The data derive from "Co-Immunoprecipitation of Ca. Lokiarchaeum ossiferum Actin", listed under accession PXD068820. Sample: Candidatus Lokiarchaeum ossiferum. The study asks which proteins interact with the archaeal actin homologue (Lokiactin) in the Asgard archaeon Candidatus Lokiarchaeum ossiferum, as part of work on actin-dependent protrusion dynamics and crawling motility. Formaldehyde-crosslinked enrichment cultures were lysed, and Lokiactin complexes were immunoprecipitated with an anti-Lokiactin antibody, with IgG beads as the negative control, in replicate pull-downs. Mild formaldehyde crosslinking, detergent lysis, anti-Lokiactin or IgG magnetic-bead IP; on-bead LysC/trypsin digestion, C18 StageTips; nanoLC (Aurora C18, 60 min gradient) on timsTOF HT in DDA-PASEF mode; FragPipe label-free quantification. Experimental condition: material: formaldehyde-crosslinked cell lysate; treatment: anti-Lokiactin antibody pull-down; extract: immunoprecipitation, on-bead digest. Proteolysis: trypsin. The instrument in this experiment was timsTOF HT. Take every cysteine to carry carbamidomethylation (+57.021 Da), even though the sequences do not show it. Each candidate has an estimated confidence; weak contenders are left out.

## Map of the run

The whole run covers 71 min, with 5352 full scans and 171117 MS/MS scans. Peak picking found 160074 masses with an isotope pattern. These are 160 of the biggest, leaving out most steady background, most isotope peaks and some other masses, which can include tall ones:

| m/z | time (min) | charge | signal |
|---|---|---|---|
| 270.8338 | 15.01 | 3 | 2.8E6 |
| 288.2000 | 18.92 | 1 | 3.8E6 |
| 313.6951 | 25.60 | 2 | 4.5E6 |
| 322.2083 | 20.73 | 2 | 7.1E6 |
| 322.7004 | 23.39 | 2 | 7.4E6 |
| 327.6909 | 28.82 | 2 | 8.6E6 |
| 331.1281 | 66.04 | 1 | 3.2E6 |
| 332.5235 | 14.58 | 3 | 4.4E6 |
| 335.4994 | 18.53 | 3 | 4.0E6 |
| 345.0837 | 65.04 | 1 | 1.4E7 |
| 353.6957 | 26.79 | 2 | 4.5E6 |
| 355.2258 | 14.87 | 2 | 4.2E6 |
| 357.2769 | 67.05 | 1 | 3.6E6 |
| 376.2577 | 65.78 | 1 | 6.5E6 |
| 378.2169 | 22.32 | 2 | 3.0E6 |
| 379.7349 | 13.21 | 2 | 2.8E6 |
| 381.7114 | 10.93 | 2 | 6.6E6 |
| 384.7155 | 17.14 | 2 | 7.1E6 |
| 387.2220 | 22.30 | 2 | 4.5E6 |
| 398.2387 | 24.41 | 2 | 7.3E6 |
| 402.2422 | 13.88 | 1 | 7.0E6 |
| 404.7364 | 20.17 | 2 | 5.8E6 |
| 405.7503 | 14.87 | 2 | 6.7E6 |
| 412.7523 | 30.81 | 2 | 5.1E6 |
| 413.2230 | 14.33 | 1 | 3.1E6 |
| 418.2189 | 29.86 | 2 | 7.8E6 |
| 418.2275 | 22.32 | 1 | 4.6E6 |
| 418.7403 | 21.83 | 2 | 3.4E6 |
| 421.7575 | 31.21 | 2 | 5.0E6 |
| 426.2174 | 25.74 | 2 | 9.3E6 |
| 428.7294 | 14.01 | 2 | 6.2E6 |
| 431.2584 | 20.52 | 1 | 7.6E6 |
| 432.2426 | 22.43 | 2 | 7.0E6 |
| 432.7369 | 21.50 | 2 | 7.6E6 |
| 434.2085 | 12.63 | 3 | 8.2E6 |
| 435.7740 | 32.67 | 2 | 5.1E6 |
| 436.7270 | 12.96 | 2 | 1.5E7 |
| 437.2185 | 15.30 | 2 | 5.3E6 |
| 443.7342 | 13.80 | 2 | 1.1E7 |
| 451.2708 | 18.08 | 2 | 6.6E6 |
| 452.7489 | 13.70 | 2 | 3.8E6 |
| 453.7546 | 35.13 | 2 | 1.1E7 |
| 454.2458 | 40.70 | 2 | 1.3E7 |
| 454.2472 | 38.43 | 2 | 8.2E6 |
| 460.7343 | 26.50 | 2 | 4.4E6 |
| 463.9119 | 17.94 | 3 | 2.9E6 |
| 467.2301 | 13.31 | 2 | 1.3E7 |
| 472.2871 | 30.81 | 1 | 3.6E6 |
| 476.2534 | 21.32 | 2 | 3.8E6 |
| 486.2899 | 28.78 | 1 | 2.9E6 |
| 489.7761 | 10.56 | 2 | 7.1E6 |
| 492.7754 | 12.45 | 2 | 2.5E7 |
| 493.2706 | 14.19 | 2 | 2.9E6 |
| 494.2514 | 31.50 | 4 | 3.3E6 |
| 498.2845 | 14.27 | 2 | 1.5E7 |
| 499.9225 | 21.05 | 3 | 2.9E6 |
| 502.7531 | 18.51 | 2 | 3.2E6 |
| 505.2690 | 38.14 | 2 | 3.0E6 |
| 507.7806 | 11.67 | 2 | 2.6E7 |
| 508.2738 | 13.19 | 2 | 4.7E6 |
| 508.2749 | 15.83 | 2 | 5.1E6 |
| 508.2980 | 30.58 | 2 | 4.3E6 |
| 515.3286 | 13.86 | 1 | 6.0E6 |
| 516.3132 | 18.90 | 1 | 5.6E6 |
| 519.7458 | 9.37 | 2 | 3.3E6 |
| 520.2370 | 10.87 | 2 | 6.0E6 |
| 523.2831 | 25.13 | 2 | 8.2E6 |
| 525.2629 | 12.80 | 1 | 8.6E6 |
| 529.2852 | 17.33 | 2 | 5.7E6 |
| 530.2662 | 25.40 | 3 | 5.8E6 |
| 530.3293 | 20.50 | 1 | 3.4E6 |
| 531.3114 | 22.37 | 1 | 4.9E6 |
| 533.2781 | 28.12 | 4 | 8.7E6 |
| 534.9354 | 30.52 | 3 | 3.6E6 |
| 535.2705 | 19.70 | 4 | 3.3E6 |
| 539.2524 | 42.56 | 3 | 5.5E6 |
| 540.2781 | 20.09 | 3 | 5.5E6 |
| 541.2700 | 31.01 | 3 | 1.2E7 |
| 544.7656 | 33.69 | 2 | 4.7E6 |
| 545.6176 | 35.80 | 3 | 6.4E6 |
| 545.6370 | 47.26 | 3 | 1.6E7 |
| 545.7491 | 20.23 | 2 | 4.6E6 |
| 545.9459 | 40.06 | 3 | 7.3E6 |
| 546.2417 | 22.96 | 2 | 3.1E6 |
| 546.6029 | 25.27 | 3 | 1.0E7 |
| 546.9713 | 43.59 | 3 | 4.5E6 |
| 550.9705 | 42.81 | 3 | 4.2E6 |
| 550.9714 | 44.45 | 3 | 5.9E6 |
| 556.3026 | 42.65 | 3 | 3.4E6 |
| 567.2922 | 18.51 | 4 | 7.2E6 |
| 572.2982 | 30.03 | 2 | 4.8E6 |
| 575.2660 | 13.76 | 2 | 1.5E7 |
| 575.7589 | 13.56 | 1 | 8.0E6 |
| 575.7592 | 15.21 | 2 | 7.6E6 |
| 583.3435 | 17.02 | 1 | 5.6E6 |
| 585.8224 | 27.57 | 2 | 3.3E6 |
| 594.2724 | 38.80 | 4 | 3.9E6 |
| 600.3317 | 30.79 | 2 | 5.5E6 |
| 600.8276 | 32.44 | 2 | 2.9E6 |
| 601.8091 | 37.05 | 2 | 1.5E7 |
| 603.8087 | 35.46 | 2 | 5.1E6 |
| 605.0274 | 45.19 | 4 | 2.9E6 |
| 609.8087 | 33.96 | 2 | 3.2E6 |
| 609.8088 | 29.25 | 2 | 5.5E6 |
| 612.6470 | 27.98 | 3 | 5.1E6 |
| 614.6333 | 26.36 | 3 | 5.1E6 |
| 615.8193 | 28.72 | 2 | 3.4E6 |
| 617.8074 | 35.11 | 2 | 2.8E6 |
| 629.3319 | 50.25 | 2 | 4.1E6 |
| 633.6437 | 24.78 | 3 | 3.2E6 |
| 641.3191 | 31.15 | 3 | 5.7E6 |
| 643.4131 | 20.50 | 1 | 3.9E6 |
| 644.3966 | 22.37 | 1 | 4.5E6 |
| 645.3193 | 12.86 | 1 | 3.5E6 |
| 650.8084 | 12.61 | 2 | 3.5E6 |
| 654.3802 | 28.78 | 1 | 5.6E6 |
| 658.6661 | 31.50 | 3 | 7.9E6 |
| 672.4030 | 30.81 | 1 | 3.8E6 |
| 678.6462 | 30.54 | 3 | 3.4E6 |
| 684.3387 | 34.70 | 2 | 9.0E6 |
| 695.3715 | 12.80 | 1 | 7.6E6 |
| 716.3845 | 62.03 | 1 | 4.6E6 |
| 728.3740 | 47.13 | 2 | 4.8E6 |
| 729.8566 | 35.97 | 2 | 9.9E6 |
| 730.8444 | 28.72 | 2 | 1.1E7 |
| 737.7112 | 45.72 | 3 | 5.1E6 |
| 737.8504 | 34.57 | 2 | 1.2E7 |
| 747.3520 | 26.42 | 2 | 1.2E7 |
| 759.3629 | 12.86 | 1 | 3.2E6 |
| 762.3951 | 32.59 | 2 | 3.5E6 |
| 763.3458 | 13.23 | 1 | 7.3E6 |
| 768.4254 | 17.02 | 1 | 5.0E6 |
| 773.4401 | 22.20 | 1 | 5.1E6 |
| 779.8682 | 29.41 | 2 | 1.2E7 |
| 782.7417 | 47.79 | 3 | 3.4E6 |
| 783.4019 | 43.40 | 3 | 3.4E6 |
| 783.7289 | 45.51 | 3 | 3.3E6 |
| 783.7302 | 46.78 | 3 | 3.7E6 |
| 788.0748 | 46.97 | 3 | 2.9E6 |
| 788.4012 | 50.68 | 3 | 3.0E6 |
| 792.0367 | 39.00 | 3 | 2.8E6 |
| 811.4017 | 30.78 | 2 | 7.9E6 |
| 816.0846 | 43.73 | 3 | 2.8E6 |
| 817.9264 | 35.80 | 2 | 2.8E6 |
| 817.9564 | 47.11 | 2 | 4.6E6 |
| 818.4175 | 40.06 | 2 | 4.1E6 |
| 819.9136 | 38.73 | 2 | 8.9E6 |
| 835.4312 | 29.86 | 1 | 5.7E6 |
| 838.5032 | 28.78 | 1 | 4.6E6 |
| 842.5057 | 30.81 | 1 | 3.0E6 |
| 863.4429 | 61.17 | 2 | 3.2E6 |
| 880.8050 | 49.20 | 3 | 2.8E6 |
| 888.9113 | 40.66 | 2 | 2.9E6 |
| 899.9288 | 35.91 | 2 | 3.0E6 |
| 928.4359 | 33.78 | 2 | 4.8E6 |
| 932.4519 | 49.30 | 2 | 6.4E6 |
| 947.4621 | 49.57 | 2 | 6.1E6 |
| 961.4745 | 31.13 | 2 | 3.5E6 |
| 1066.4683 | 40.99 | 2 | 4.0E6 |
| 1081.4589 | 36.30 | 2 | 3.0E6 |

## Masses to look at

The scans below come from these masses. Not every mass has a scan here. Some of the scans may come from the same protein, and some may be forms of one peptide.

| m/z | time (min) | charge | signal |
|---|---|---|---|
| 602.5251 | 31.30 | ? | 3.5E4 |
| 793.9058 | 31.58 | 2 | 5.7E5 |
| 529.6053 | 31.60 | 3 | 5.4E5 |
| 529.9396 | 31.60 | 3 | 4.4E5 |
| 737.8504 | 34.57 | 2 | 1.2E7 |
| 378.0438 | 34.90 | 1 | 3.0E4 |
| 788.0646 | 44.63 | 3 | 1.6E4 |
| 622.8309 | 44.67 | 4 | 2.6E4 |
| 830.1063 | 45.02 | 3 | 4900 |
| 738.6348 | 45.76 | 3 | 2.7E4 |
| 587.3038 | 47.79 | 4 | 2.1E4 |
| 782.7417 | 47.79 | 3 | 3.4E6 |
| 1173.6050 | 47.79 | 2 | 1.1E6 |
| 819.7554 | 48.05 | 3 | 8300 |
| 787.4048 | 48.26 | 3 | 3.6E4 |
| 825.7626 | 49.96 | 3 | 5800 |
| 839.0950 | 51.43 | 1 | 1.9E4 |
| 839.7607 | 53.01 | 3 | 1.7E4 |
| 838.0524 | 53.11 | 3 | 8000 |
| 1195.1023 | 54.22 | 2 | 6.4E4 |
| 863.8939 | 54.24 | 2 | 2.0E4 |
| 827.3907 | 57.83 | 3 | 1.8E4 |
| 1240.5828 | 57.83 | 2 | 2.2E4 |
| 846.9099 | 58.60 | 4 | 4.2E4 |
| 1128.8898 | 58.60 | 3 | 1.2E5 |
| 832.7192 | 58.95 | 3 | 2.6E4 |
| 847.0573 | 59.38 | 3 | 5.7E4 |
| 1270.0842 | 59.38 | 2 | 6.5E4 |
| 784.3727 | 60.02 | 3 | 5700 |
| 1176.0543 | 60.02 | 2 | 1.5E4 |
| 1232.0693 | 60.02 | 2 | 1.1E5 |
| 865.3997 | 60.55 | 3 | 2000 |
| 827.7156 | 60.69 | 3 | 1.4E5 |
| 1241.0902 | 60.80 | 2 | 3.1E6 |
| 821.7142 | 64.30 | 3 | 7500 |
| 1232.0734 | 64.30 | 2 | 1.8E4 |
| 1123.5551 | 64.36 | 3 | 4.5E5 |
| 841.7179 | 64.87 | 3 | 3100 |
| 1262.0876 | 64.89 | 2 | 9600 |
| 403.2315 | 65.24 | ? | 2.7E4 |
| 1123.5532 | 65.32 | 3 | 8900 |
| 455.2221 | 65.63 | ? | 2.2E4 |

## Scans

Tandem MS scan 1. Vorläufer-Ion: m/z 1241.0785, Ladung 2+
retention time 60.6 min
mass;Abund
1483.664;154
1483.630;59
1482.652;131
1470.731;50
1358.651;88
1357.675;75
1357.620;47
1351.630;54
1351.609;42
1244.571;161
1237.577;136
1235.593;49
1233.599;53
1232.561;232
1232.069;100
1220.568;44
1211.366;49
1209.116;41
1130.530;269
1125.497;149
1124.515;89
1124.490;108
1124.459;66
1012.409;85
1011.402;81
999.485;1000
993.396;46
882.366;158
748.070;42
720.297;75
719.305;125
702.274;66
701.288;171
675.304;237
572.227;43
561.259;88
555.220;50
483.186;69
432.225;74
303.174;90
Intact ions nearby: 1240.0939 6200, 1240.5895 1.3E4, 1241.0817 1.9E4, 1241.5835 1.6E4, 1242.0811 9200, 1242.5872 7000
Peak identities:
mz,ion
999.485,y8
1130.530,y9
675.304,y5
1232.561,precursor-NH3++
701.288,b6-H2O
1244.571,y10
882.366,b7
1483.664,b12 M+1
1125.497,b9 M+1
1237.577,b10
1482.652,b12
719.305,b6
1124.490,b9
1232.069,precursor-H2O++
303.174,y2
561.259,y4
1012.409,b8 M+1
1011.402,b8
1357.675,y11
432.225,y3
483.186,b4-H2O
702.274,b6-NH3
1470.731,y12
993.396,b8-H2O
1220.568,b10-NH3
572.227,b5
1351.609,b11
Sequences that fit:
1. EQQN[+0.9840]AFYEILNMPNLNEEQR	toss-up
2. EQ[+0.9840]QNAFYEILNMPNLNEEQR	long shot
3. EQQ[+0.9840]NAFYEILNMPNLNEEQR	long shot
Positional isomers that this scan does not fully resolve.
Protein: Immunoglobulin G-binding protein A (spa, P38507, Staphylococcus aureus), a common contaminant

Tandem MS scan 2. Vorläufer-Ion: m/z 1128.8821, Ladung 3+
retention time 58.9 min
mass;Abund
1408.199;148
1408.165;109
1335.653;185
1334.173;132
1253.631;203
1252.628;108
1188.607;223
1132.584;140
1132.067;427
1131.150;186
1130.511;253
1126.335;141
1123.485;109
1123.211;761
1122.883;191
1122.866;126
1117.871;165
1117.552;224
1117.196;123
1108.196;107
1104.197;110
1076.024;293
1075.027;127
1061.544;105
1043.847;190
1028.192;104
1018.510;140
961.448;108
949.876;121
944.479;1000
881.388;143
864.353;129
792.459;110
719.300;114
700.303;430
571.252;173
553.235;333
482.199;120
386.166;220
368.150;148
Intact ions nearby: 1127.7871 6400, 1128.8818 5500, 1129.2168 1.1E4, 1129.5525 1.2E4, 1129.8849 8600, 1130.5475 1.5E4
Peak identities:
mz,ion
944.479,y16++
1123.211,precursor-NH3+++
700.303,b6-H2O
553.235,b5-H2O
386.166,b3
571.252,b5
368.150,b3-H2O
881.388,b7
1334.173,y22++
864.353,b7-NH3
1075.027,y18++
1122.866,precursor-H2O+++
482.199,b4-H2O
792.459,y7
1123.485,b9
1252.628,y21++
Sequences that fit:
1. EQQNAFYEILNM[+15.9949]PNLNEEQRN[+0.9840]GFIQSLK	likely
2. EQQNAFYEILNM[+15.9949]PN[+0.9840]LNEEQRNGFIQSLK	long shot
3. EQQNAFYEILNM[+15.9949]PNLN[+0.9840]EEQRNGFIQSLK	long shot
Positional isomers that this scan does not fully resolve.
Protein: Immunoglobulin G-binding protein A (spa, P38507, Staphylococcus aureus), a common contaminant, if the peptide is right

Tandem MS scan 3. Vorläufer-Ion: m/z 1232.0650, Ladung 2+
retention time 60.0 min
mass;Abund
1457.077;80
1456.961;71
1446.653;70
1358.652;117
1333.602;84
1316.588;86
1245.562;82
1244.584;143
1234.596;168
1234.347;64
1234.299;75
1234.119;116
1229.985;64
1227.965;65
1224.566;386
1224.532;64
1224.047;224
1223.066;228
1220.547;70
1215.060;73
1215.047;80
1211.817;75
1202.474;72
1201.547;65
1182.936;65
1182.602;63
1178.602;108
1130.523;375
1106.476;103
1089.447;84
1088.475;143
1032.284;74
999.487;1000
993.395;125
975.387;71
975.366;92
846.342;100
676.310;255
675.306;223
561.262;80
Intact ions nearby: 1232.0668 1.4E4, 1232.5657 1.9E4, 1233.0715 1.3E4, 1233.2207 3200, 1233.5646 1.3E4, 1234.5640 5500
Peak identities:
mz,ion
999.487,y8
1130.523,y9
1223.066,precursor-H2O++
675.306,y5
1088.475,b9-H2O
993.395,b8
1106.476,b9
846.342,b7-H2O
1316.588,b11-NH3
1333.602,b11
1089.447,b9-NH3
561.262,y4
975.387,b8-H2O
1201.547,b10-H2O
Sequences that fit:
1. EQQN[-17.0265]AFYEILNMPNLNEEQR	long shot
2. EQ[-17.0265]QNAFYEILNMPNLNEEQR	long shot
3. EQQ[-17.0265]NAFYEILNMPNLNEEQR	long shot
Positional isomers that this scan does not fully resolve.
Protein: Immunoglobulin G-binding protein A (spa, P38507, Staphylococcus aureus), a common contaminant, if the peptide is right

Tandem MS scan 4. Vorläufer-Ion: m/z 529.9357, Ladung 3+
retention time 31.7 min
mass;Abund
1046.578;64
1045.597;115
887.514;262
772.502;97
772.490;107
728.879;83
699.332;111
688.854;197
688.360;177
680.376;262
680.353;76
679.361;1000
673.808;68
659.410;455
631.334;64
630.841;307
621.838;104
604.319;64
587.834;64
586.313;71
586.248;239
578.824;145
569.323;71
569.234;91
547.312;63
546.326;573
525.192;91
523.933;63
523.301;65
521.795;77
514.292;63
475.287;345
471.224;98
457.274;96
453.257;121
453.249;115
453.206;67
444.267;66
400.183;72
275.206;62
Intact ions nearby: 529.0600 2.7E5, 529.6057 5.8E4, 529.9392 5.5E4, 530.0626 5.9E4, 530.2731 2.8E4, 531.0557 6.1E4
Peak identities:
mz,ion
679.361,y13++
546.326,y5
659.410,y6
475.287,y4
630.841,y12++
887.514,y8
586.248,int PSQSAN[+0.9840]
578.824,y11-NH3++
1045.597,y10
453.249,y13+++
772.490,y7
621.838,y12-H2O++
457.274,y4-H2O
525.192,b5-H2O
400.183,int PSQS
444.267,y8++
523.301,y10++
514.292,y10-H2O++
523.933,precursor-H2O+++
275.206,y2
Sequences that fit:
1. DDPSQSAN[+0.9840]LLAEAKK	near certain
Protein: Immunoglobulin G-binding protein A (spa, P38507, Staphylococcus aureus), a common contaminant

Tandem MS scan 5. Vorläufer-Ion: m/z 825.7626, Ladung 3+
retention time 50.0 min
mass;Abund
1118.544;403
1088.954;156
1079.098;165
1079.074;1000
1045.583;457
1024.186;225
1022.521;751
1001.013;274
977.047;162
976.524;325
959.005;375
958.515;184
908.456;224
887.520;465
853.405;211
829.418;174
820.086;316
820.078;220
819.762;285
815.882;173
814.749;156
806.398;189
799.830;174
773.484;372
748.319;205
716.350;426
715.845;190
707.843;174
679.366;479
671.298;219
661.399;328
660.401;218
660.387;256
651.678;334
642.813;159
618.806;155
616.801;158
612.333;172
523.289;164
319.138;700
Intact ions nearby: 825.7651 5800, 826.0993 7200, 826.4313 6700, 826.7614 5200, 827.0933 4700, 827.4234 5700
Peak identities: none
Sequences that fit: unidentified

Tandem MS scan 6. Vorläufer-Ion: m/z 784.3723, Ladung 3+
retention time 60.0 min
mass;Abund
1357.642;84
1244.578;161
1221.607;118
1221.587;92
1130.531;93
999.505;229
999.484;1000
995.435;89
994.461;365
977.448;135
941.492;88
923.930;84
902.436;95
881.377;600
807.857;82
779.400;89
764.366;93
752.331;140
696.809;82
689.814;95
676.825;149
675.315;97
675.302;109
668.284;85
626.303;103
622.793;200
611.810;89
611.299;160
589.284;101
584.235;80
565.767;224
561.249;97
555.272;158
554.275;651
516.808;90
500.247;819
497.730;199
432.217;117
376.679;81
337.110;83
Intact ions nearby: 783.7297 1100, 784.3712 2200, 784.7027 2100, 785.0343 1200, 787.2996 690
Peak identities:
mz,ion
999.484,y8
500.247,y8++
881.377,b7
994.461,b8
565.767,y9++
622.793,y10++
1244.578,y10
752.331,b6
977.448,b8-NH3
432.217,y3
675.302,y5
589.284,b5
902.436,y7
1130.531,y9
1221.587,b10
1357.642,y11
Sequences that fit:
1. QQNAFYEILNMPNLNEEQR	near certain
Protein: Immunoglobulin G-binding protein A (spa, P38507, Staphylococcus aureus), a common contaminant

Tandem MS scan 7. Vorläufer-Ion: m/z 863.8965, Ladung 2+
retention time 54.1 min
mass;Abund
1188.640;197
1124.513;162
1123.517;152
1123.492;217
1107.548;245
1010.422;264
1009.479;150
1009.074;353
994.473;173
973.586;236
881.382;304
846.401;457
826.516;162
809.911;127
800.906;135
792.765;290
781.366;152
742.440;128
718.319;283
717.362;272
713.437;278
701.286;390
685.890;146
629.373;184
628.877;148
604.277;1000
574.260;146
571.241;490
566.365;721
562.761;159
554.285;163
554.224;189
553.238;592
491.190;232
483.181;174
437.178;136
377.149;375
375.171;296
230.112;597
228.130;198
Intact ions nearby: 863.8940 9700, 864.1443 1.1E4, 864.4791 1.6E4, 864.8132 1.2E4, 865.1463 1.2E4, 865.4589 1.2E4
Peak identities:
mz,ion
604.277,y5
230.112,y2
553.238,b5-H2O
571.241,b5
846.401,y7
701.286,b6-NH3
377.149,y3
881.382,b7
375.171,int LNM[+15.9949]
718.319,b6
717.362,y6
1010.422,b8
491.190,y4
554.224,b5-NH3
483.181,b4-NH3
1124.513,b9 M+1
1123.517,b9
1009.479,y8
Sequences that fit:
1. EQQNAFYEILNM[+15.9949]PN	near certain
Protein: Immunoglobulin G-binding protein A (spa, P38507, Staphylococcus aureus), a common contaminant

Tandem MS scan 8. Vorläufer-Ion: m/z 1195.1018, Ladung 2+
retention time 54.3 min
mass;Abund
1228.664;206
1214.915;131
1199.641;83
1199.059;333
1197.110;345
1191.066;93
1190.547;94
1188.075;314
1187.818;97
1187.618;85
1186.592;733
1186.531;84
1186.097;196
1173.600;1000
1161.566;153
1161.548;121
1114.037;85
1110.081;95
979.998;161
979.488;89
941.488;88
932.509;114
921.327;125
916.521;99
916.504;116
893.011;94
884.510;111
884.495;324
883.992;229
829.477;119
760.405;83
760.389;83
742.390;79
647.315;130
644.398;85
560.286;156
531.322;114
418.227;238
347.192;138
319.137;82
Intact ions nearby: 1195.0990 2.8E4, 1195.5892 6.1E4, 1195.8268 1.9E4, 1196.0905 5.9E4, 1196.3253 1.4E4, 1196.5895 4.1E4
Peak identities:
mz,ion
1186.592,precursor-NH3++
418.227,y4
1228.664,y12
1186.097,precursor-H2O++
979.998,y18++ M+1
560.286,b5
347.192,y3
647.315,b6
1161.548,b10
829.477,y8
916.504,y9
531.322,y5
979.488,y18++
644.398,y6
760.405,b7
319.137,b3
742.390,b7-H2O
Sequences that fit:
1. NGFIQSLK[+43.0058]DDPSQSANLLAEAK	likely
Protein: Immunoglobulin G-binding protein A (spa, P38507, Staphylococcus aureus), a common contaminant, if the peptide is right

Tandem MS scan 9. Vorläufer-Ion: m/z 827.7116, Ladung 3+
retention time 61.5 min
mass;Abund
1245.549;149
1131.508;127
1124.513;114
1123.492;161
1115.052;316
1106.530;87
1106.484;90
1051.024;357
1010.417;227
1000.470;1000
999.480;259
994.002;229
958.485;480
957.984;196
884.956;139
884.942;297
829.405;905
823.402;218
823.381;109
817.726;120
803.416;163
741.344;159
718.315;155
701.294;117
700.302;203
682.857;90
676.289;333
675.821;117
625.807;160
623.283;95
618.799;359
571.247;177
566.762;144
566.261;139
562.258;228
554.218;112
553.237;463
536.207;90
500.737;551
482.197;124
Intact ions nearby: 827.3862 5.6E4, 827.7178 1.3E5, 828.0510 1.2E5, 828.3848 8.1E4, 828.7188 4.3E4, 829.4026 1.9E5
Relative to scan 7, this peptide measures about 754.33 Da heavier. Recurring here: scan 7's b5, b6 and b8. Shifted by that mass: that scan's y3 to 1131.508 (y9 here), y4 to 1245.549 (y10 here).
Peak identities:
mz,ion
1000.470,y8
500.737,y8++
553.237,b5-H2O
676.289,y5
1010.417,b8
700.302,b6-H2O
571.247,b5
718.315,b6
1245.549,y10
566.762,y9++ M+1
566.261,y9++
1131.508,y9
482.197,b4-H2O
701.294,b6-NH3
554.218,b5-NH3
623.283,y10++
1106.484,b9-NH3
Sequences that fit:
1. EQQNAFYEILNMPNLN[+0.9840]EEQR	toss-up
2. EQQNAFYEILNMPNLNEEQ[+0.9840]R	long shot
Positional isomers that this scan does not fully resolve.
Protein: Immunoglobulin G-binding protein A (spa, P38507, Staphylococcus aureus), a common contaminant

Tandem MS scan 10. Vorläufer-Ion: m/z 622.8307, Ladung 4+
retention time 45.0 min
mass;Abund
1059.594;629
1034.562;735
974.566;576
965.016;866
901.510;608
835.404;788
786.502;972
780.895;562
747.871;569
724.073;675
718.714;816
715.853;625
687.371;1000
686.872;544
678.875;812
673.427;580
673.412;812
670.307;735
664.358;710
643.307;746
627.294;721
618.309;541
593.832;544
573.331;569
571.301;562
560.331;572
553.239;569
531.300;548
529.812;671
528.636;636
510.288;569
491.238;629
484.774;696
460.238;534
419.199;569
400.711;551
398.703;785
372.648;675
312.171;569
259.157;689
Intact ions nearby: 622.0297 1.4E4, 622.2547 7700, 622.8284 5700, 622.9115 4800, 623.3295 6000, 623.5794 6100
Peak identities:
mz,ion
786.502,y7
965.016,y18++
643.307,b12-NH3++
724.073,y20+++
529.812,y10++
715.853,b13++
673.427,y6
560.331,y5
593.832,y11++
Sequences that fit:
1. NGFIQSLKDDPSQSANLLAEAK[+14.0157]K	long shot
2. NGFIQSLKDDPSQSANLLAE[+14.0157]AKK	long shot
Positional isomers that this scan does not fully resolve.
Protein: Immunoglobulin G-binding protein A (spa, P38507, Staphylococcus aureus), a common contaminant, if the peptide is right

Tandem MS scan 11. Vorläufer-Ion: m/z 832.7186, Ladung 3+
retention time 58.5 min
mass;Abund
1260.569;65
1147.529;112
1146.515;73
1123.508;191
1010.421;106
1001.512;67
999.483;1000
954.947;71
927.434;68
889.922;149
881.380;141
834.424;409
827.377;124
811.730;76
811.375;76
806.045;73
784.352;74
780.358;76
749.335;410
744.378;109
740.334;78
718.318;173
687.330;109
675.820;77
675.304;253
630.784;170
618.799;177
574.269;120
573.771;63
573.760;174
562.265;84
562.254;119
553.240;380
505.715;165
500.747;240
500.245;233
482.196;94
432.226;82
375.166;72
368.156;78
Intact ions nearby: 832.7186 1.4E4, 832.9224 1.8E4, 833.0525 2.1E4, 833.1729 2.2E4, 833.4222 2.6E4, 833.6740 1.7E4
Against scan 7, this peptide measures about 769.36 Da heavier. The peaks in common include scan 7's b6, b7, b8 and b9. Moved by the same mass: scan 7's y2 to 999.483 (y8 here), y3 to 1146.515 (y9 here), y4 to 1260.569 (y10 here).
Peak identities:
mz,ion
999.483,y8
553.240,b5-H2O
675.304,y5
500.747,y8++ M+1
500.245,y8++
1123.508,b9
573.760,y9++
718.318,b6
630.784,y10++
889.922,y14++
881.380,b7
687.330,y11++
1010.421,b8
482.196,b4-H2O
432.226,y3
368.156,b3-H2O
1146.515,y9
954.947,y15-NH3++
1260.569,y10
Sequences that fit:
1. EQQNAFYEILNM[+15.9949]PNLNEEQR	very likely
Protein: Immunoglobulin G-binding protein A (spa, P38507, Staphylococcus aureus), a common contaminant

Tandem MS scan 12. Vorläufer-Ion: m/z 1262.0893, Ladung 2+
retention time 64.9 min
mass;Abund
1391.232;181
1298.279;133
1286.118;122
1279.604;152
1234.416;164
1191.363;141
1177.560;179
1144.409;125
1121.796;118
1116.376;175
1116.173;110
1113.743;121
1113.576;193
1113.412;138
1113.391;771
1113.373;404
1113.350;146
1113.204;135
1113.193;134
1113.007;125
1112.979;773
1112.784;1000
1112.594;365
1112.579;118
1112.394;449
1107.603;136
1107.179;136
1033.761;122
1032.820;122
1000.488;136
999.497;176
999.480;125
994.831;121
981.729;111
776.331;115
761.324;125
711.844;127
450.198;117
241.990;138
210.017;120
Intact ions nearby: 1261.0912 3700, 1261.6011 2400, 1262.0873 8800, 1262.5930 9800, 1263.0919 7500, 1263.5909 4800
Peak identities: none
Sequences that fit: unassigned

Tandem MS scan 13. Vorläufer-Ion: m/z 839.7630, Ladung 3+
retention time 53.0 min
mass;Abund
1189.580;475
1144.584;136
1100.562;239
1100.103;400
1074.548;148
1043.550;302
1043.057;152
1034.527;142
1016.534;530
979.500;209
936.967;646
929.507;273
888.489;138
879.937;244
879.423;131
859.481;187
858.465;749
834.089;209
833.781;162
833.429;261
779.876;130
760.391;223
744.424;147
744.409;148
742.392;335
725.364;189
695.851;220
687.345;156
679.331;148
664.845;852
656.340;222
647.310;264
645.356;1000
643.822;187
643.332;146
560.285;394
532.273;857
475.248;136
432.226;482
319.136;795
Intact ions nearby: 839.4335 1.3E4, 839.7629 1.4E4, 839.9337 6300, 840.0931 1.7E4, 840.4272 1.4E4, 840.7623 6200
Peak identities: none
Sequences that fit: unknown

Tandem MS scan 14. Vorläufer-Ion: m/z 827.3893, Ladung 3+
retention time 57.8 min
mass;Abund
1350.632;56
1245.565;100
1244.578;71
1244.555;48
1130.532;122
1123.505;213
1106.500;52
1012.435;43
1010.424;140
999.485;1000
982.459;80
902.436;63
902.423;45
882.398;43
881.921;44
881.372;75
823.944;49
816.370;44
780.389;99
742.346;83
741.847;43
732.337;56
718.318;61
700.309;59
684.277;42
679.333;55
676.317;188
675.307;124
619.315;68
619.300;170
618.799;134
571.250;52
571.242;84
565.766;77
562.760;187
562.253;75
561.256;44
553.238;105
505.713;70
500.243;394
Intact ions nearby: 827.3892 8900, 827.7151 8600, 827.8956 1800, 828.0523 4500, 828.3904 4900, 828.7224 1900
Relative to scan 11, this peptide measures about 15.99 Da lighter. The peaks in common include scan 11's b6, b7, b8, b9, y5, y8 and y8++. Shifted by that mass, divided by the ion's charge: that scan's y9 to 1130.532, y9++ to 565.766, y10 to 1244.578, y11++ to 679.333, y14++ to 881.921.
Peak identities:
mz,ion
999.485,y8
500.243,y8++
1123.505,b9
1010.424,b8
675.307,y5
1130.532,y9
553.238,b5-H2O
982.459,y8-NH3
565.766,y9++
881.372,b7
1244.578,y10
902.436,y7
718.318,b6
700.309,b6-H2O
1350.632,b11
679.333,y11++
571.250,b5
1106.500,b9-NH3
561.256,y4
881.921,y14++
Sequences that fit:
1. EQQNAFYEILNMPNLNEEQR	near certain
Protein: Immunoglobulin G-binding protein A (spa, P38507, Staphylococcus aureus), a common contaminant

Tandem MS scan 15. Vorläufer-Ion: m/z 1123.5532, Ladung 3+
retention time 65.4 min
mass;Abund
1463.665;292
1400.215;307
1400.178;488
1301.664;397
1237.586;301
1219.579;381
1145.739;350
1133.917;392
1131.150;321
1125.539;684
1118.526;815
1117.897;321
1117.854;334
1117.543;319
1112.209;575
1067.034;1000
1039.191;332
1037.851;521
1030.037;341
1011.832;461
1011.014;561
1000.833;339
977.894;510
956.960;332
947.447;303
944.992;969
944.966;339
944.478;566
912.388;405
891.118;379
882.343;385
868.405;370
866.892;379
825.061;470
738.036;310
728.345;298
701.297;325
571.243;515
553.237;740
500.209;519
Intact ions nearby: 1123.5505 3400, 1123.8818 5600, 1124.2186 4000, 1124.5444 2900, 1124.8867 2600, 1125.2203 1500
Peak identities:
mz,ion
1067.034,y18++
553.237,b5-H2O
944.478,y16++
1037.851,y26+++
500.209,b4
571.243,b5
1219.579,b10-NH3
1117.854,precursor-NH3+++
701.297,b6-NH3
1117.543,precursor-H2O+++
1463.665,b12-H2O
Sequences that fit:
1. EQQNAFYEILNMPNLNEEQRN[+0.9840]GFIQSLK	long shot
2. EQQNAFYEILNMPN[+0.9840]LNEEQRNGFIQSLK	long shot
3. EQQNAFYEILNMPNLN[+0.9840]EEQRNGFIQSLK	long shot
Positional isomers that this scan does not fully resolve.
Protein: Immunoglobulin G-binding protein A (spa, P38507, Staphylococcus aureus), a common contaminant, if the peptide is right

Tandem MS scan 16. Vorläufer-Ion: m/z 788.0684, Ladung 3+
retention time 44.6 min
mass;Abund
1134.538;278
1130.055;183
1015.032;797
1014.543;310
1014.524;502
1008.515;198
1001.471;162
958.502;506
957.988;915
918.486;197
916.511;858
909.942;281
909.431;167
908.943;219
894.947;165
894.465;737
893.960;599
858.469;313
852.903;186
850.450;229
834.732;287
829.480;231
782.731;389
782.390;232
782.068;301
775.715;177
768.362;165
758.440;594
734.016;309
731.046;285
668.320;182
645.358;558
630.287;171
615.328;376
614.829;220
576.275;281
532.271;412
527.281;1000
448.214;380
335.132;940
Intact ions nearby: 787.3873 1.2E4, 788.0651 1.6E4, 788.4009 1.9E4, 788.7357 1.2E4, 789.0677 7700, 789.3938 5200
Peak identities: none
Sequences that fit: no peptide assigned

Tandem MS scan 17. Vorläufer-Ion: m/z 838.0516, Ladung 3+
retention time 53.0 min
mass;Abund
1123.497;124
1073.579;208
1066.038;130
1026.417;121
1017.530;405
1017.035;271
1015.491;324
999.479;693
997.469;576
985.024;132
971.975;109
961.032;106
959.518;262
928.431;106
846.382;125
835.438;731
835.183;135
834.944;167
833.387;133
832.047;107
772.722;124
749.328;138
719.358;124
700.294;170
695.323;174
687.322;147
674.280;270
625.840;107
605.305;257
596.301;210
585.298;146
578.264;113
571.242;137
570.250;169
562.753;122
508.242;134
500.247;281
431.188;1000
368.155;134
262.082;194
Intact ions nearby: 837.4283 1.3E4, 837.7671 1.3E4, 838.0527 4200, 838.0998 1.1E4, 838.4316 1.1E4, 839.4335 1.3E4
Peak identities: none
Sequences that fit: not identified

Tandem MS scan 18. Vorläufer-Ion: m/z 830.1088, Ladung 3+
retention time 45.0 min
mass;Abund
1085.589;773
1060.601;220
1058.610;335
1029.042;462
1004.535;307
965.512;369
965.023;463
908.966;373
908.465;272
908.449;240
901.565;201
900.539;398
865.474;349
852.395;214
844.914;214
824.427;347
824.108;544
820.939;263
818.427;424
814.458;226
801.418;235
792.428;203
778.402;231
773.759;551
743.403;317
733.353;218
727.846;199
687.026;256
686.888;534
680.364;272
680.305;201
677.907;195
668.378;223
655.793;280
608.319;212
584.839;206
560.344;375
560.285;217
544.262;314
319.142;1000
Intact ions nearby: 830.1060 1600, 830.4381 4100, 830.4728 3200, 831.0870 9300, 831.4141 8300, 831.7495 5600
Peak identities:
mz,ion
319.142,b3
1085.589,y20++
824.108,precursor-H2O+++
965.023,y18++
1029.042,y19++
560.344,y5
824.427,precursor-NH3+++
1058.610,y10
743.403,y14++
908.449,b17++
560.285,b5
584.839,y11-H2O++
Sequences that fit:
1. NGFIQSLKDDPSQSANLLAEAK[+14.0157]K	long shot
2. NGFIQSLKDDPSQSANLLAE[+14.0157]AKK	long shot
Positional isomers that this scan does not fully resolve.
Protein: Immunoglobulin G-binding protein A (spa, P38507, Staphylococcus aureus), a common contaminant, if the peptide is right

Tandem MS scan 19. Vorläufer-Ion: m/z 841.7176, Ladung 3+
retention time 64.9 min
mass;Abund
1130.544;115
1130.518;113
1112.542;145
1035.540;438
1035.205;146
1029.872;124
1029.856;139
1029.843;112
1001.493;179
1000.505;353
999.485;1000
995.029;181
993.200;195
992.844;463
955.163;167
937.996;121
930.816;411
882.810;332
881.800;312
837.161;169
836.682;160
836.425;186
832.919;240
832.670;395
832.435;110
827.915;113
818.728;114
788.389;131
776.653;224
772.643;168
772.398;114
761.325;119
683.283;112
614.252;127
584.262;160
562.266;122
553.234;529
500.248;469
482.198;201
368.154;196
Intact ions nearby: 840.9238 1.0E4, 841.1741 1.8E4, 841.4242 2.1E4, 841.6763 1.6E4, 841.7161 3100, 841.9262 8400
Peak identities: none
Sequences that fit: not identified

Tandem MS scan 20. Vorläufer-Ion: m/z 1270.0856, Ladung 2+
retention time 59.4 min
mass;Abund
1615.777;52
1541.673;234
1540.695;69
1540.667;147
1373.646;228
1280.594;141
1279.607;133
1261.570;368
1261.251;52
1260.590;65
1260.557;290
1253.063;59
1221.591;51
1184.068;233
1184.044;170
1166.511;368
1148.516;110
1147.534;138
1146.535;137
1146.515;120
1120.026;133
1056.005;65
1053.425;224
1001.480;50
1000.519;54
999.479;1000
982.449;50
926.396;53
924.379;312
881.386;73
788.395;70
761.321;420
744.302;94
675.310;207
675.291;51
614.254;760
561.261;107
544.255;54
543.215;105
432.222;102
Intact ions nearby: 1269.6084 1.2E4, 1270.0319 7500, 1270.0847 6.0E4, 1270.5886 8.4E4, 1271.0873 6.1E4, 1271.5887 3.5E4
Compared with scan 11, this peptide measures about 43.02 Da heavier. Shared peaks include that scan's y3, y5, y8, y9 and y10. Shifted by that mass: that scan's b8 to 1053.425, b9 to 1166.511.
Peak identities:
mz,ion
999.479,y8
614.254,b5
761.321,b6
1261.570,precursor-NH3++
1166.511,b9
924.379,b7
1260.557,y10
1541.673,b12 M+1
1373.646,y11
1053.425,b8
675.310,y5
1184.044,y19++
1540.667,b12
1279.607,b10
1120.026,y18++
1146.515,y9
1148.516,b9-H2O
561.261,y4
543.215,b4
432.222,y3
744.302,b6-NH3
788.395,y6
1056.005,y17++
1615.777,y13
982.449,y8-NH3
Sequences that fit:
1. [+43.0058]-EQQNAFYEILNM[+15.9949]PNLNEEQR	very likely
Protein: Immunoglobulin G-binding protein A (spa, P38507, Staphylococcus aureus), a common contaminant

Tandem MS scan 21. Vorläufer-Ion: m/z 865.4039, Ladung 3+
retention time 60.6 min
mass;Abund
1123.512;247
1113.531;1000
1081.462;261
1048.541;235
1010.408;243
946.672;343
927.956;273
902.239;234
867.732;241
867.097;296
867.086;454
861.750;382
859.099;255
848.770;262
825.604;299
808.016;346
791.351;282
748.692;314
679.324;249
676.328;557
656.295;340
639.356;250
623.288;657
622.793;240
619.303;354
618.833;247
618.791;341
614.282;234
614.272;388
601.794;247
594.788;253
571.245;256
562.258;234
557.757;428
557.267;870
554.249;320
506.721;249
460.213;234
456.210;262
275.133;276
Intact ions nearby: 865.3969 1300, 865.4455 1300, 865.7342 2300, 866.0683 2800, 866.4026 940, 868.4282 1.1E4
Compared with scan 14, this peptide measures about 114.04 Da heavier. Shared peaks include scan 14's b5, b8 and b9. Shifted by that mass, divided by the ion's charge: that scan's y8 to 1113.531 (y9 here), y8++ to 557.267 (y9++ here), y9++ to 622.793 (y10++ here).
Peak identities:
mz,ion
1113.531,y9
557.267,y9++
614.272,y10-NH3++
571.245,b5
1123.512,b9
1010.408,b8
622.793,y10++
Sequences that fit:
1. EQQNAFYEILNMPNLNEEQRN	toss-up
Protein: Immunoglobulin G-binding protein A (spa, P38507, Staphylococcus aureus), a common contaminant, if the peptide is right

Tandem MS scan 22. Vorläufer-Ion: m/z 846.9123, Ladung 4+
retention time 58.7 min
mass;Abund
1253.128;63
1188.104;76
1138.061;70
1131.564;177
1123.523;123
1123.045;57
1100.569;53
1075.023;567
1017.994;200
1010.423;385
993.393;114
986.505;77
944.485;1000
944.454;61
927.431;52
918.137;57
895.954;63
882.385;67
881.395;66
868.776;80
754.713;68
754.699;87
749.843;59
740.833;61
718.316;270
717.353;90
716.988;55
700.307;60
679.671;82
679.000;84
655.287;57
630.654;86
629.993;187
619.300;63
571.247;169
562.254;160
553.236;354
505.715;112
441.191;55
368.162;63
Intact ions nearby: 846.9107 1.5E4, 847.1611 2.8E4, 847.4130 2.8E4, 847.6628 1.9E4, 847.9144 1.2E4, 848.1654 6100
Against scan 11, this peptide measures about 888.49 Da heavier. Recurring here: that scan's b6, b8 and b9. Moved by the same mass, divided by the ion's charge: that scan's y8++ to 944.485 (y16++ here), y9++ to 1017.994 (y17++ here), y10++ to 1075.023 (y18++ here), y11++ to 1131.564 (y19++ here).
Peak identities:
mz,ion
944.485,y16++
1075.023,y18++
1010.423,b8
553.236,b5-H2O
718.316,b6
1017.994,y17++
629.993,y16+++
1131.564,y19++
571.247,b5
1123.523,b9
993.393,b8-NH3
679.000,y17+++
1188.104,y20++
754.713,y19+++
895.954,y15++
368.162,b3-H2O
700.307,b6-H2O
1123.045,y19-NH3++
Sequences that fit:
1. EQQNAFYEILNM[+15.9949]PNLNEEQRN[+0.9840]GFIQSLK	toss-up
2. EQQNAFYEILNM[+15.9949]PN[+0.9840]LNEEQRNGFIQSLK	long shot
3. EQQNAFYEILNM[+15.9949]PNLN[+0.9840]EEQRNGFIQSLK	long shot
4. EQQNAFYEILNM[+15.9949]PNLNEEQRNGFIQ[+0.9840]SLK	long shot
Positional isomers that this scan does not fully resolve.
Protein: Immunoglobulin G-binding protein A (spa, P38507, Staphylococcus aureus), a common contaminant, if the peptide is right

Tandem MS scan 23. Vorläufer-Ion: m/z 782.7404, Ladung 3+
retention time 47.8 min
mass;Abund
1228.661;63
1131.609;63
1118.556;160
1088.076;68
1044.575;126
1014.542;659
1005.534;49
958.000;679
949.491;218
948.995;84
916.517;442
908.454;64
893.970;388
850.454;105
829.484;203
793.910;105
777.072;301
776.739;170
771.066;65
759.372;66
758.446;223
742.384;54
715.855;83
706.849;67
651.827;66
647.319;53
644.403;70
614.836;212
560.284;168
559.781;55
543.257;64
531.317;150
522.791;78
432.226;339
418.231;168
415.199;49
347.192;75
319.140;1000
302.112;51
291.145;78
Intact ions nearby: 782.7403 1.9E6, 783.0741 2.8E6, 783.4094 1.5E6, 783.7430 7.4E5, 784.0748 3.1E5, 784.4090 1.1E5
Peak identities:
mz,ion
319.140,b3
958.000,y18++
1014.542,y19++
916.517,y9
893.970,y17++
432.226,b4
777.072,precursor-NH3+++
758.446,y7
949.491,y18-NH3++
614.836,y12++
829.484,y8
776.739,precursor-H2O+++
560.284,b5
418.231,y4
1118.556,b10
531.317,y5
1044.575,y10
850.454,y16++
793.910,y15++
948.995,y18-H2O++
715.855,b13++
291.145,a3
522.791,y10++
347.192,y3
644.403,y6
1088.076,y20++
706.849,b13-H2O++
651.827,b12++
759.372,b14++
908.454,b17++
543.257,b5-NH3
1131.609,y11
1228.661,y12
559.781,b10++
647.319,b6
302.112,b3-NH3
1005.534,y19-H2O++
415.199,b4-NH3
Sequences that fit:
1. NGFIQSLKDDPSQSANLLAEAK	near certain
Protein: Immunoglobulin G-binding protein A (spa, P38507, Staphylococcus aureus), a common contaminant

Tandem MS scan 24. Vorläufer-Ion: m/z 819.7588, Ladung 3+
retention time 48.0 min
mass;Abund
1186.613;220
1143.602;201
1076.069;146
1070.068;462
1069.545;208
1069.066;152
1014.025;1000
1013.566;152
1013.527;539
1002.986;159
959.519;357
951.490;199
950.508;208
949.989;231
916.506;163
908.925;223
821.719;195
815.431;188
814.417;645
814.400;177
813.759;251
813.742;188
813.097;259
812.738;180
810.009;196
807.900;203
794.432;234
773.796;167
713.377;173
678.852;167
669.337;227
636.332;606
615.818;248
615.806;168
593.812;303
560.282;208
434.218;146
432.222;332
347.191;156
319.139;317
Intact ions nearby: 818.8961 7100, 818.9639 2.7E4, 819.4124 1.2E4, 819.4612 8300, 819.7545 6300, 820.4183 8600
Peak identities:
mz,ion
1014.025,y19++ M+1
1013.527,y19++
1070.068,y20++
432.222,b4
319.139,b3
813.759,precursor-H2O+++
560.282,b5
1143.602,y21++
Sequences that fit:
1. NGFIQSLKDDPSQSAN[-17.0265]LLAEAKK	long shot
2. NGFIQSLKDDPSQ[-17.0265]SANLLAEAKK	long shot
Positional isomers that this scan does not fully resolve.
Protein: Immunoglobulin G-binding protein A (spa, P38507, Staphylococcus aureus), a common contaminant, if the peptide is right

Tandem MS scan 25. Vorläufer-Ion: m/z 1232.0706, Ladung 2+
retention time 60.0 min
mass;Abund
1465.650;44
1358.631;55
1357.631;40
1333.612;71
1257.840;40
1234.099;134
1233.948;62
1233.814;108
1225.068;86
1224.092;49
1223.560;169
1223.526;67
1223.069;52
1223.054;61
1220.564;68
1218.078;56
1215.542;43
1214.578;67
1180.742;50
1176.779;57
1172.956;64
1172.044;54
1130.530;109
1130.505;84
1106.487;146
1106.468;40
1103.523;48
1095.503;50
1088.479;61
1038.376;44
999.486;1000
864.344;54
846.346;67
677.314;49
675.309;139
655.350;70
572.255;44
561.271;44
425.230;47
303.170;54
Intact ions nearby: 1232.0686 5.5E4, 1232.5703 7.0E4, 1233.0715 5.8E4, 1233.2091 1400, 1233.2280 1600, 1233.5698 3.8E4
Peak identities:
mz,ion
999.486,y8
1223.560,precursor-NH3++
1106.487,b9
675.309,y5
1130.530,y9
1333.612,b11
846.346,b7-H2O
1223.054,precursor-H2O++
1088.479,b9-H2O
864.344,b7
1103.523,y18++
561.271,y4
Sequences that fit:
1. EQQN[-17.0265]AFYEILNMPNLNEEQR	long shot
2. EQQ[-17.0265]NAFYEILNMPNLNEEQR	long shot
Positional isomers that this scan does not fully resolve.
Protein: Immunoglobulin G-binding protein A (spa, P38507, Staphylococcus aureus), a common contaminant, if the peptide is right

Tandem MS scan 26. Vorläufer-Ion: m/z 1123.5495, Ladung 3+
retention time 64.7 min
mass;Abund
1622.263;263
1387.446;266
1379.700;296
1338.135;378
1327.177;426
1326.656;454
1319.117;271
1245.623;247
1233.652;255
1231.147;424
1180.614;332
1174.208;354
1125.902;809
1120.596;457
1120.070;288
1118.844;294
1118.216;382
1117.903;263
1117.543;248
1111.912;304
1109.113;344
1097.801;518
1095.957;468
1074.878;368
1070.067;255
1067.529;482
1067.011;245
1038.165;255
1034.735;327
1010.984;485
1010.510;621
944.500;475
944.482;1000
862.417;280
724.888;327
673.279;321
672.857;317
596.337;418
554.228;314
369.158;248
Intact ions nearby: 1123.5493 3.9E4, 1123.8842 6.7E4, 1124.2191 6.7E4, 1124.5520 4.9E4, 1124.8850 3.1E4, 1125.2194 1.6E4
Peak identities:
mz,ion
944.482,y16++
596.337,y10++
554.228,b5-NH3
1117.543,precursor-H2O+++
1067.011,y18++
Sequences that fit:
1. EQQNAFYEILNMPNLNEEQRN[+0.9840]GFIQSLK	long shot
2. EQQNAFYEILNMPNLN[+0.9840]EEQRNGFIQSLK	long shot
3. EQQNAFYEILNMPN[+0.9840]LNEEQRNGFIQSLK	long shot
Positional isomers that this scan does not fully resolve.
Protein: Immunoglobulin G-binding protein A (spa, P38507, Staphylococcus aureus), a common contaminant, if the peptide is right

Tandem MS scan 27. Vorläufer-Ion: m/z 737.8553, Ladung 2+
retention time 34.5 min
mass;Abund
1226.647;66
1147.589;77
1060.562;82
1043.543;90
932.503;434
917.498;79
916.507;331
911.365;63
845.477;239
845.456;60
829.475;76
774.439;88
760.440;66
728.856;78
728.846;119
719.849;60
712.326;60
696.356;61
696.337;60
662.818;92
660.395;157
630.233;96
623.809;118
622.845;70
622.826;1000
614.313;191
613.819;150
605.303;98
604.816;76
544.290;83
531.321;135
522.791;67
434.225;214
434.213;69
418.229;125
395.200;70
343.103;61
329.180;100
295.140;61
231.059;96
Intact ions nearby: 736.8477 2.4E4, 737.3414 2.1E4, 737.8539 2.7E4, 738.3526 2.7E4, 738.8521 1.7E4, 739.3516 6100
Peak identities: none
Sequences that fit: no reliable match

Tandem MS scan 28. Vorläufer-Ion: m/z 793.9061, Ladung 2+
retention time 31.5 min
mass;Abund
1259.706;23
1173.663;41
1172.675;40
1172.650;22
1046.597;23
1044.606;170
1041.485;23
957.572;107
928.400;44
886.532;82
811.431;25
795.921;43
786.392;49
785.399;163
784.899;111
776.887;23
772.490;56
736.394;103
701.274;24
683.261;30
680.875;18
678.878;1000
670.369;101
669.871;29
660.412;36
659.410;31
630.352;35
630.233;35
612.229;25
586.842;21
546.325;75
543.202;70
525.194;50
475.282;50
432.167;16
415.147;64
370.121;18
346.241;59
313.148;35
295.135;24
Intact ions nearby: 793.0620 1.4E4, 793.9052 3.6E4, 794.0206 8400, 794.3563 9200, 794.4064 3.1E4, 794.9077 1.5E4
Compared with scan 4, the neutral mass is about 0.99 Da lighter. The peaks in common include scan 4's y4, y5, y6 and y7. Moved by the same mass, divided by the ion's charge: that scan's y8 to 886.532, y10 to 1044.606, y12++ to 630.352, y13++ to 678.878.
Peak identities:
mz,ion
678.878,y13++
1044.606,y10
785.399,precursor-NH3++
784.899,precursor-H2O++
957.572,y9
736.394,y14++
670.369,y13-NH3++
886.532,y8
546.325,y5
543.202,b5
415.147,b4
346.241,y3
772.490,y7
525.194,b5-H2O
475.282,y4
928.400,b9
1172.675,y11
313.148,int PSQ
630.352,y12++
630.233,b6
659.410,y6
683.261,b7-H2O
669.871,y13-H2O++
612.229,b6-H2O
701.274,b7
1041.485,b10
1259.706,y12
586.842,y11++
Sequences that fit:
1. DDPSQSANLLAEAKK	near certain
Protein: Immunoglobulin G-binding protein A (spa, P38507, Staphylococcus aureus), a common contaminant

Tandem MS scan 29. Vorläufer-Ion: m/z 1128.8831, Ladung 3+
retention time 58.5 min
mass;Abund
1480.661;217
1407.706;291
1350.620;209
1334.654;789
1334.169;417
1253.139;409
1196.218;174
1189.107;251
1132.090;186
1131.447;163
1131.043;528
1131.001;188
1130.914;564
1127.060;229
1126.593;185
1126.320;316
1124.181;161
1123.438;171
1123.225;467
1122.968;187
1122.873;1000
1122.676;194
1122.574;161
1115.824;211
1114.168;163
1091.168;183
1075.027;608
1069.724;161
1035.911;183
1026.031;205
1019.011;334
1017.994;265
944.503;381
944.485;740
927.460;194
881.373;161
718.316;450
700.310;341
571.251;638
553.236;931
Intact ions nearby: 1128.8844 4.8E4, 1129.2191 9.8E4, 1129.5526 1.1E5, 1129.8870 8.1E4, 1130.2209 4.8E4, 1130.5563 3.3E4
Peak identities:
mz,ion
1122.873,precursor-H2O+++
553.236,b5-H2O
944.485,y16++
571.251,b5
1075.027,y18++
718.316,b6
1334.169,y22++
700.310,b6-H2O
1407.706,y23++
1017.994,y17++
1480.661,b12-NH3
1350.620,b11
881.373,b7
1122.574,y19-H2O++
Sequences that fit:
1. EQQNAFYEILNM[+15.9949]PNLNEEQRN[+0.9840]GFIQSLK	long shot
2. EQQNAFYEILNM[+15.9949]PN[+0.9840]LNEEQRNGFIQSLK	long shot
3. EQQNAFYEILNM[+15.9949]PNLN[+0.9840]EEQRNGFIQSLK	long shot
Positional isomers that this scan does not fully resolve.
Protein: Immunoglobulin G-binding protein A (spa, P38507, Staphylococcus aureus), a common contaminant, if the peptide is right

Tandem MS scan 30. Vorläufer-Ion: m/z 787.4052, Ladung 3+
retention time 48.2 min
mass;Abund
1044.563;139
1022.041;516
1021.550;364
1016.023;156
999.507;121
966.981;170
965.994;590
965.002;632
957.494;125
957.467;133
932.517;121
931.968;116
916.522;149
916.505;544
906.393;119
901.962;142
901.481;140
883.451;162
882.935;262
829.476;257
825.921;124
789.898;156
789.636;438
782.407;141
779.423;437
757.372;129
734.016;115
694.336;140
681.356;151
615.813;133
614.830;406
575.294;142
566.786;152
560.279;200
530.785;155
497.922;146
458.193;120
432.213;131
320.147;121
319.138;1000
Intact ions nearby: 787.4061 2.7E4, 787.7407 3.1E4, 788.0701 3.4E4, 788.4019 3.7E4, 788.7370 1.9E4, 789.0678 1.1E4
Peak identities:
mz,ion
319.138,b3
965.002,y18++
916.505,y9
614.830,y12++
1021.550,y19++
829.476,y8
560.279,b5
566.786,b10++
1044.563,y10
757.372,b14-H2O++
999.507,b9-H2O
Sequences that fit:
1. NGFIQSLK[+14.0157]DDPSQSANLLAEAK	long shot
2. NGFIQSLKD[+14.0157]DPSQSANLLAEAK	long shot
3. NGFIQSLKDD[+14.0157]PSQSANLLAEAK	long shot
Positional isomers that this scan does not fully resolve.
Protein: Immunoglobulin G-binding protein A (spa, P38507, Staphylococcus aureus), a common contaminant, if the peptide is right

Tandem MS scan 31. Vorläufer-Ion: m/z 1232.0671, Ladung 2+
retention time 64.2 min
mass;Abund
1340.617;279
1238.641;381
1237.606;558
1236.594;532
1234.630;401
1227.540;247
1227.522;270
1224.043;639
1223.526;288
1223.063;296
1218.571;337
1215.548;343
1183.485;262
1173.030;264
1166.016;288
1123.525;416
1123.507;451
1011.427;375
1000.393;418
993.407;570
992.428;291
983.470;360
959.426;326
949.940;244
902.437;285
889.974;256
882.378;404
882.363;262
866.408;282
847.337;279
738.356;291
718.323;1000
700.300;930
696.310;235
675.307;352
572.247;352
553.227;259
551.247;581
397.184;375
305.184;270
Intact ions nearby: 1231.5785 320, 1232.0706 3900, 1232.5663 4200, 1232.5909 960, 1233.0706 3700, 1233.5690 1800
Peak identities:
mz,ion
718.323,b6
700.300,b6-H2O
993.407,b8-NH3
1237.606,b10 M+1
1236.594,b10
1123.507,b9
675.307,y5
1218.571,b10-H2O
1223.063,precursor-H2O++
902.437,y7
1340.617,y11
1227.540,y10
Sequences that fit:
1. EQQNAFYEILN[-17.0265]MPNLNEEQR	long shot
2. EQQNAFYEILNMPN[-17.0265]LNEEQR	long shot
Positional isomers that this scan does not fully resolve.
Protein: Immunoglobulin G-binding protein A (spa, P38507, Staphylococcus aureus), a common contaminant, if the peptide is right

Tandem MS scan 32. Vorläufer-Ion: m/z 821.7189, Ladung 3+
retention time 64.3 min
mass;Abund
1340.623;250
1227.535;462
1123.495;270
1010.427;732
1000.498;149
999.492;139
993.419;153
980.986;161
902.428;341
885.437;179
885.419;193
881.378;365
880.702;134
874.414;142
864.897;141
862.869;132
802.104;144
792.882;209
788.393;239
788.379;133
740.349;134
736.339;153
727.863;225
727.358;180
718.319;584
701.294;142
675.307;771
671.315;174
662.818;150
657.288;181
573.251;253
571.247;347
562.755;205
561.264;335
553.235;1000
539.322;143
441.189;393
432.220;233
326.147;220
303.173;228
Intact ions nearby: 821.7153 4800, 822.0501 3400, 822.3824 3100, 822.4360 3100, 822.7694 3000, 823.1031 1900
Peak identities: none
Sequences that fit: none found

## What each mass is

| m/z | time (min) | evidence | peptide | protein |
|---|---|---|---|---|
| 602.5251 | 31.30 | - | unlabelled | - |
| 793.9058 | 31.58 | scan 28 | DDPSQSANLLAEAKK | spa of Staphylococcus aureus, a contaminant |
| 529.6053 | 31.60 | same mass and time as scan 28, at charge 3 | DDPSQSANLLAEAKK | spa of Staphylococcus aureus, a contaminant |
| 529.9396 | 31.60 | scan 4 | DDPSQSAN[+0.9840]LLAEAKK | spa of Staphylococcus aureus, a contaminant |
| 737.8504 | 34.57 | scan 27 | unlabelled | - |
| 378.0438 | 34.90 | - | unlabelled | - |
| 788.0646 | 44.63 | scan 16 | unlabelled | - |
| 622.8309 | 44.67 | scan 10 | NGFIQSLKDDPSQSANLLAEAK[+14.0157]K (only a guess) | spa of Staphylococcus aureus, a contaminant, if the peptide is right |
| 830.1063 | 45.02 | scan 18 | NGFIQSLKDDPSQSANLLAEAK[+14.0157]K (only a guess) | spa of Staphylococcus aureus, a contaminant, if the peptide is right |
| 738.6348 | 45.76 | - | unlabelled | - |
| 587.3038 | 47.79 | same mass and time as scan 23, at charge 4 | NGFIQSLKDDPSQSANLLAEAK | spa of Staphylococcus aureus, a contaminant |
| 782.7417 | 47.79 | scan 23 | NGFIQSLKDDPSQSANLLAEAK | spa of Staphylococcus aureus, a contaminant |
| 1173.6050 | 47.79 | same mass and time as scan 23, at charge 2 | NGFIQSLKDDPSQSANLLAEAK | spa of Staphylococcus aureus, a contaminant |
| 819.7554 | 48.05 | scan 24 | NGFIQSLKDDPSQSAN[-17.0265]LLAEAKK (only a guess) | spa of Staphylococcus aureus, a contaminant, if the peptide is right |
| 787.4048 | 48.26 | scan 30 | NGFIQSLK[+14.0157]DDPSQSANLLAEAK (only a guess) | spa of Staphylococcus aureus, a contaminant, if the peptide is right |
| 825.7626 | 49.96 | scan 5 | unlabelled | - |
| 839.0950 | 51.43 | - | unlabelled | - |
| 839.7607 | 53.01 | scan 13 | unlabelled | - |
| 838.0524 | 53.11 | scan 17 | unlabelled | - |
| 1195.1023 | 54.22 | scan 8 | NGFIQSLK[+43.0058]DDPSQSANLLAEAK (uncertain) | spa of Staphylococcus aureus, a contaminant, if the peptide is right |
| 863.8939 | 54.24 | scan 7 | EQQNAFYEILNM[+15.9949]PN | spa of Staphylococcus aureus, a contaminant |
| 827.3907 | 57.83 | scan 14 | EQQNAFYEILNMPNLNEEQR | spa of Staphylococcus aureus, a contaminant |
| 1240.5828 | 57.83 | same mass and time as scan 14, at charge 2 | EQQNAFYEILNMPNLNEEQR | spa of Staphylococcus aureus, a contaminant |
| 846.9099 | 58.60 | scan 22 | EQQNAFYEILNM[+15.9949]PNLNEEQRN[+0.9840]GFIQSLK (uncertain) | spa of Staphylococcus aureus, a contaminant, if the peptide is right |
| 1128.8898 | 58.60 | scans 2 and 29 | EQQNAFYEILNM[+15.9949]PNLNEEQRN[+0.9840]GFIQSLK (uncertain) | spa of Staphylococcus aureus, a contaminant, if the peptide is right |
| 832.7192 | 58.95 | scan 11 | EQQNAFYEILNM[+15.9949]PNLNEEQR | spa of Staphylococcus aureus, a contaminant |
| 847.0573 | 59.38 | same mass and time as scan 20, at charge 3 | [+43.0058]-EQQNAFYEILNM[+15.9949]PNLNEEQR | spa of Staphylococcus aureus, a contaminant |
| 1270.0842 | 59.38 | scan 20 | [+43.0058]-EQQNAFYEILNM[+15.9949]PNLNEEQR | spa of Staphylococcus aureus, a contaminant |
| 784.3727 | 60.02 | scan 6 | QQNAFYEILNMPNLNEEQR | spa of Staphylococcus aureus, a contaminant |
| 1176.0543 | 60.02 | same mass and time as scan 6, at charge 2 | QQNAFYEILNMPNLNEEQR | spa of Staphylococcus aureus, a contaminant |
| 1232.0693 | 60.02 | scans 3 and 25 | EQQN[-17.0265]AFYEILNMPNLNEEQR (only a guess) | spa of Staphylococcus aureus, a contaminant, if the peptide is right |
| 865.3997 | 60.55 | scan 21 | EQQNAFYEILNMPNLNEEQRN (uncertain) | spa of Staphylococcus aureus, a contaminant, if the peptide is right |
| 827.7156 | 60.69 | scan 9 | EQQNAFYEILNMPNLN[+0.9840]EEQR (site uncertain) | spa of Staphylococcus aureus, a contaminant |
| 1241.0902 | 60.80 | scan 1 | EQQN[+0.9840]AFYEILNMPNLNEEQR (site uncertain) | spa of Staphylococcus aureus, a contaminant |
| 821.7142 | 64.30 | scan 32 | unlabelled | - |
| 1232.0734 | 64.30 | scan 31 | EQQNAFYEILN[-17.0265]MPNLNEEQR (only a guess) | spa of Staphylococcus aureus, a contaminant, if the peptide is right |
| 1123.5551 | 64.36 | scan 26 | EQQNAFYEILNMPNLNEEQRN[+0.9840]GFIQSLK (only a guess) | spa of Staphylococcus aureus, a contaminant, if the peptide is right |
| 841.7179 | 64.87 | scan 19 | unlabelled | - |
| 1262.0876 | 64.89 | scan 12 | unlabelled | - |
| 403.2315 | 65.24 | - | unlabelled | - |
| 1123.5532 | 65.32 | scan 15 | EQQNAFYEILNMPNLNEEQRN[+0.9840]GFIQSLK (only a guess) | spa of Staphylococcus aureus, a contaminant, if the peptide is right |
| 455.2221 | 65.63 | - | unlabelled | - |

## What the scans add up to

- Scans 1, 4, 6, 7, 9, 11, 14, 20, 23 and 28: 5 peptides of Immunoglobulin G-binding protein A (spa, P38507, Staphylococcus aureus), a common contaminant. These scans cover residues 161-203 of its 508 residues. Scans 2, 3, 8, 10, 15, 18, 21, 22, 24, 25, 26, 29, 30 and 31 may belong here too.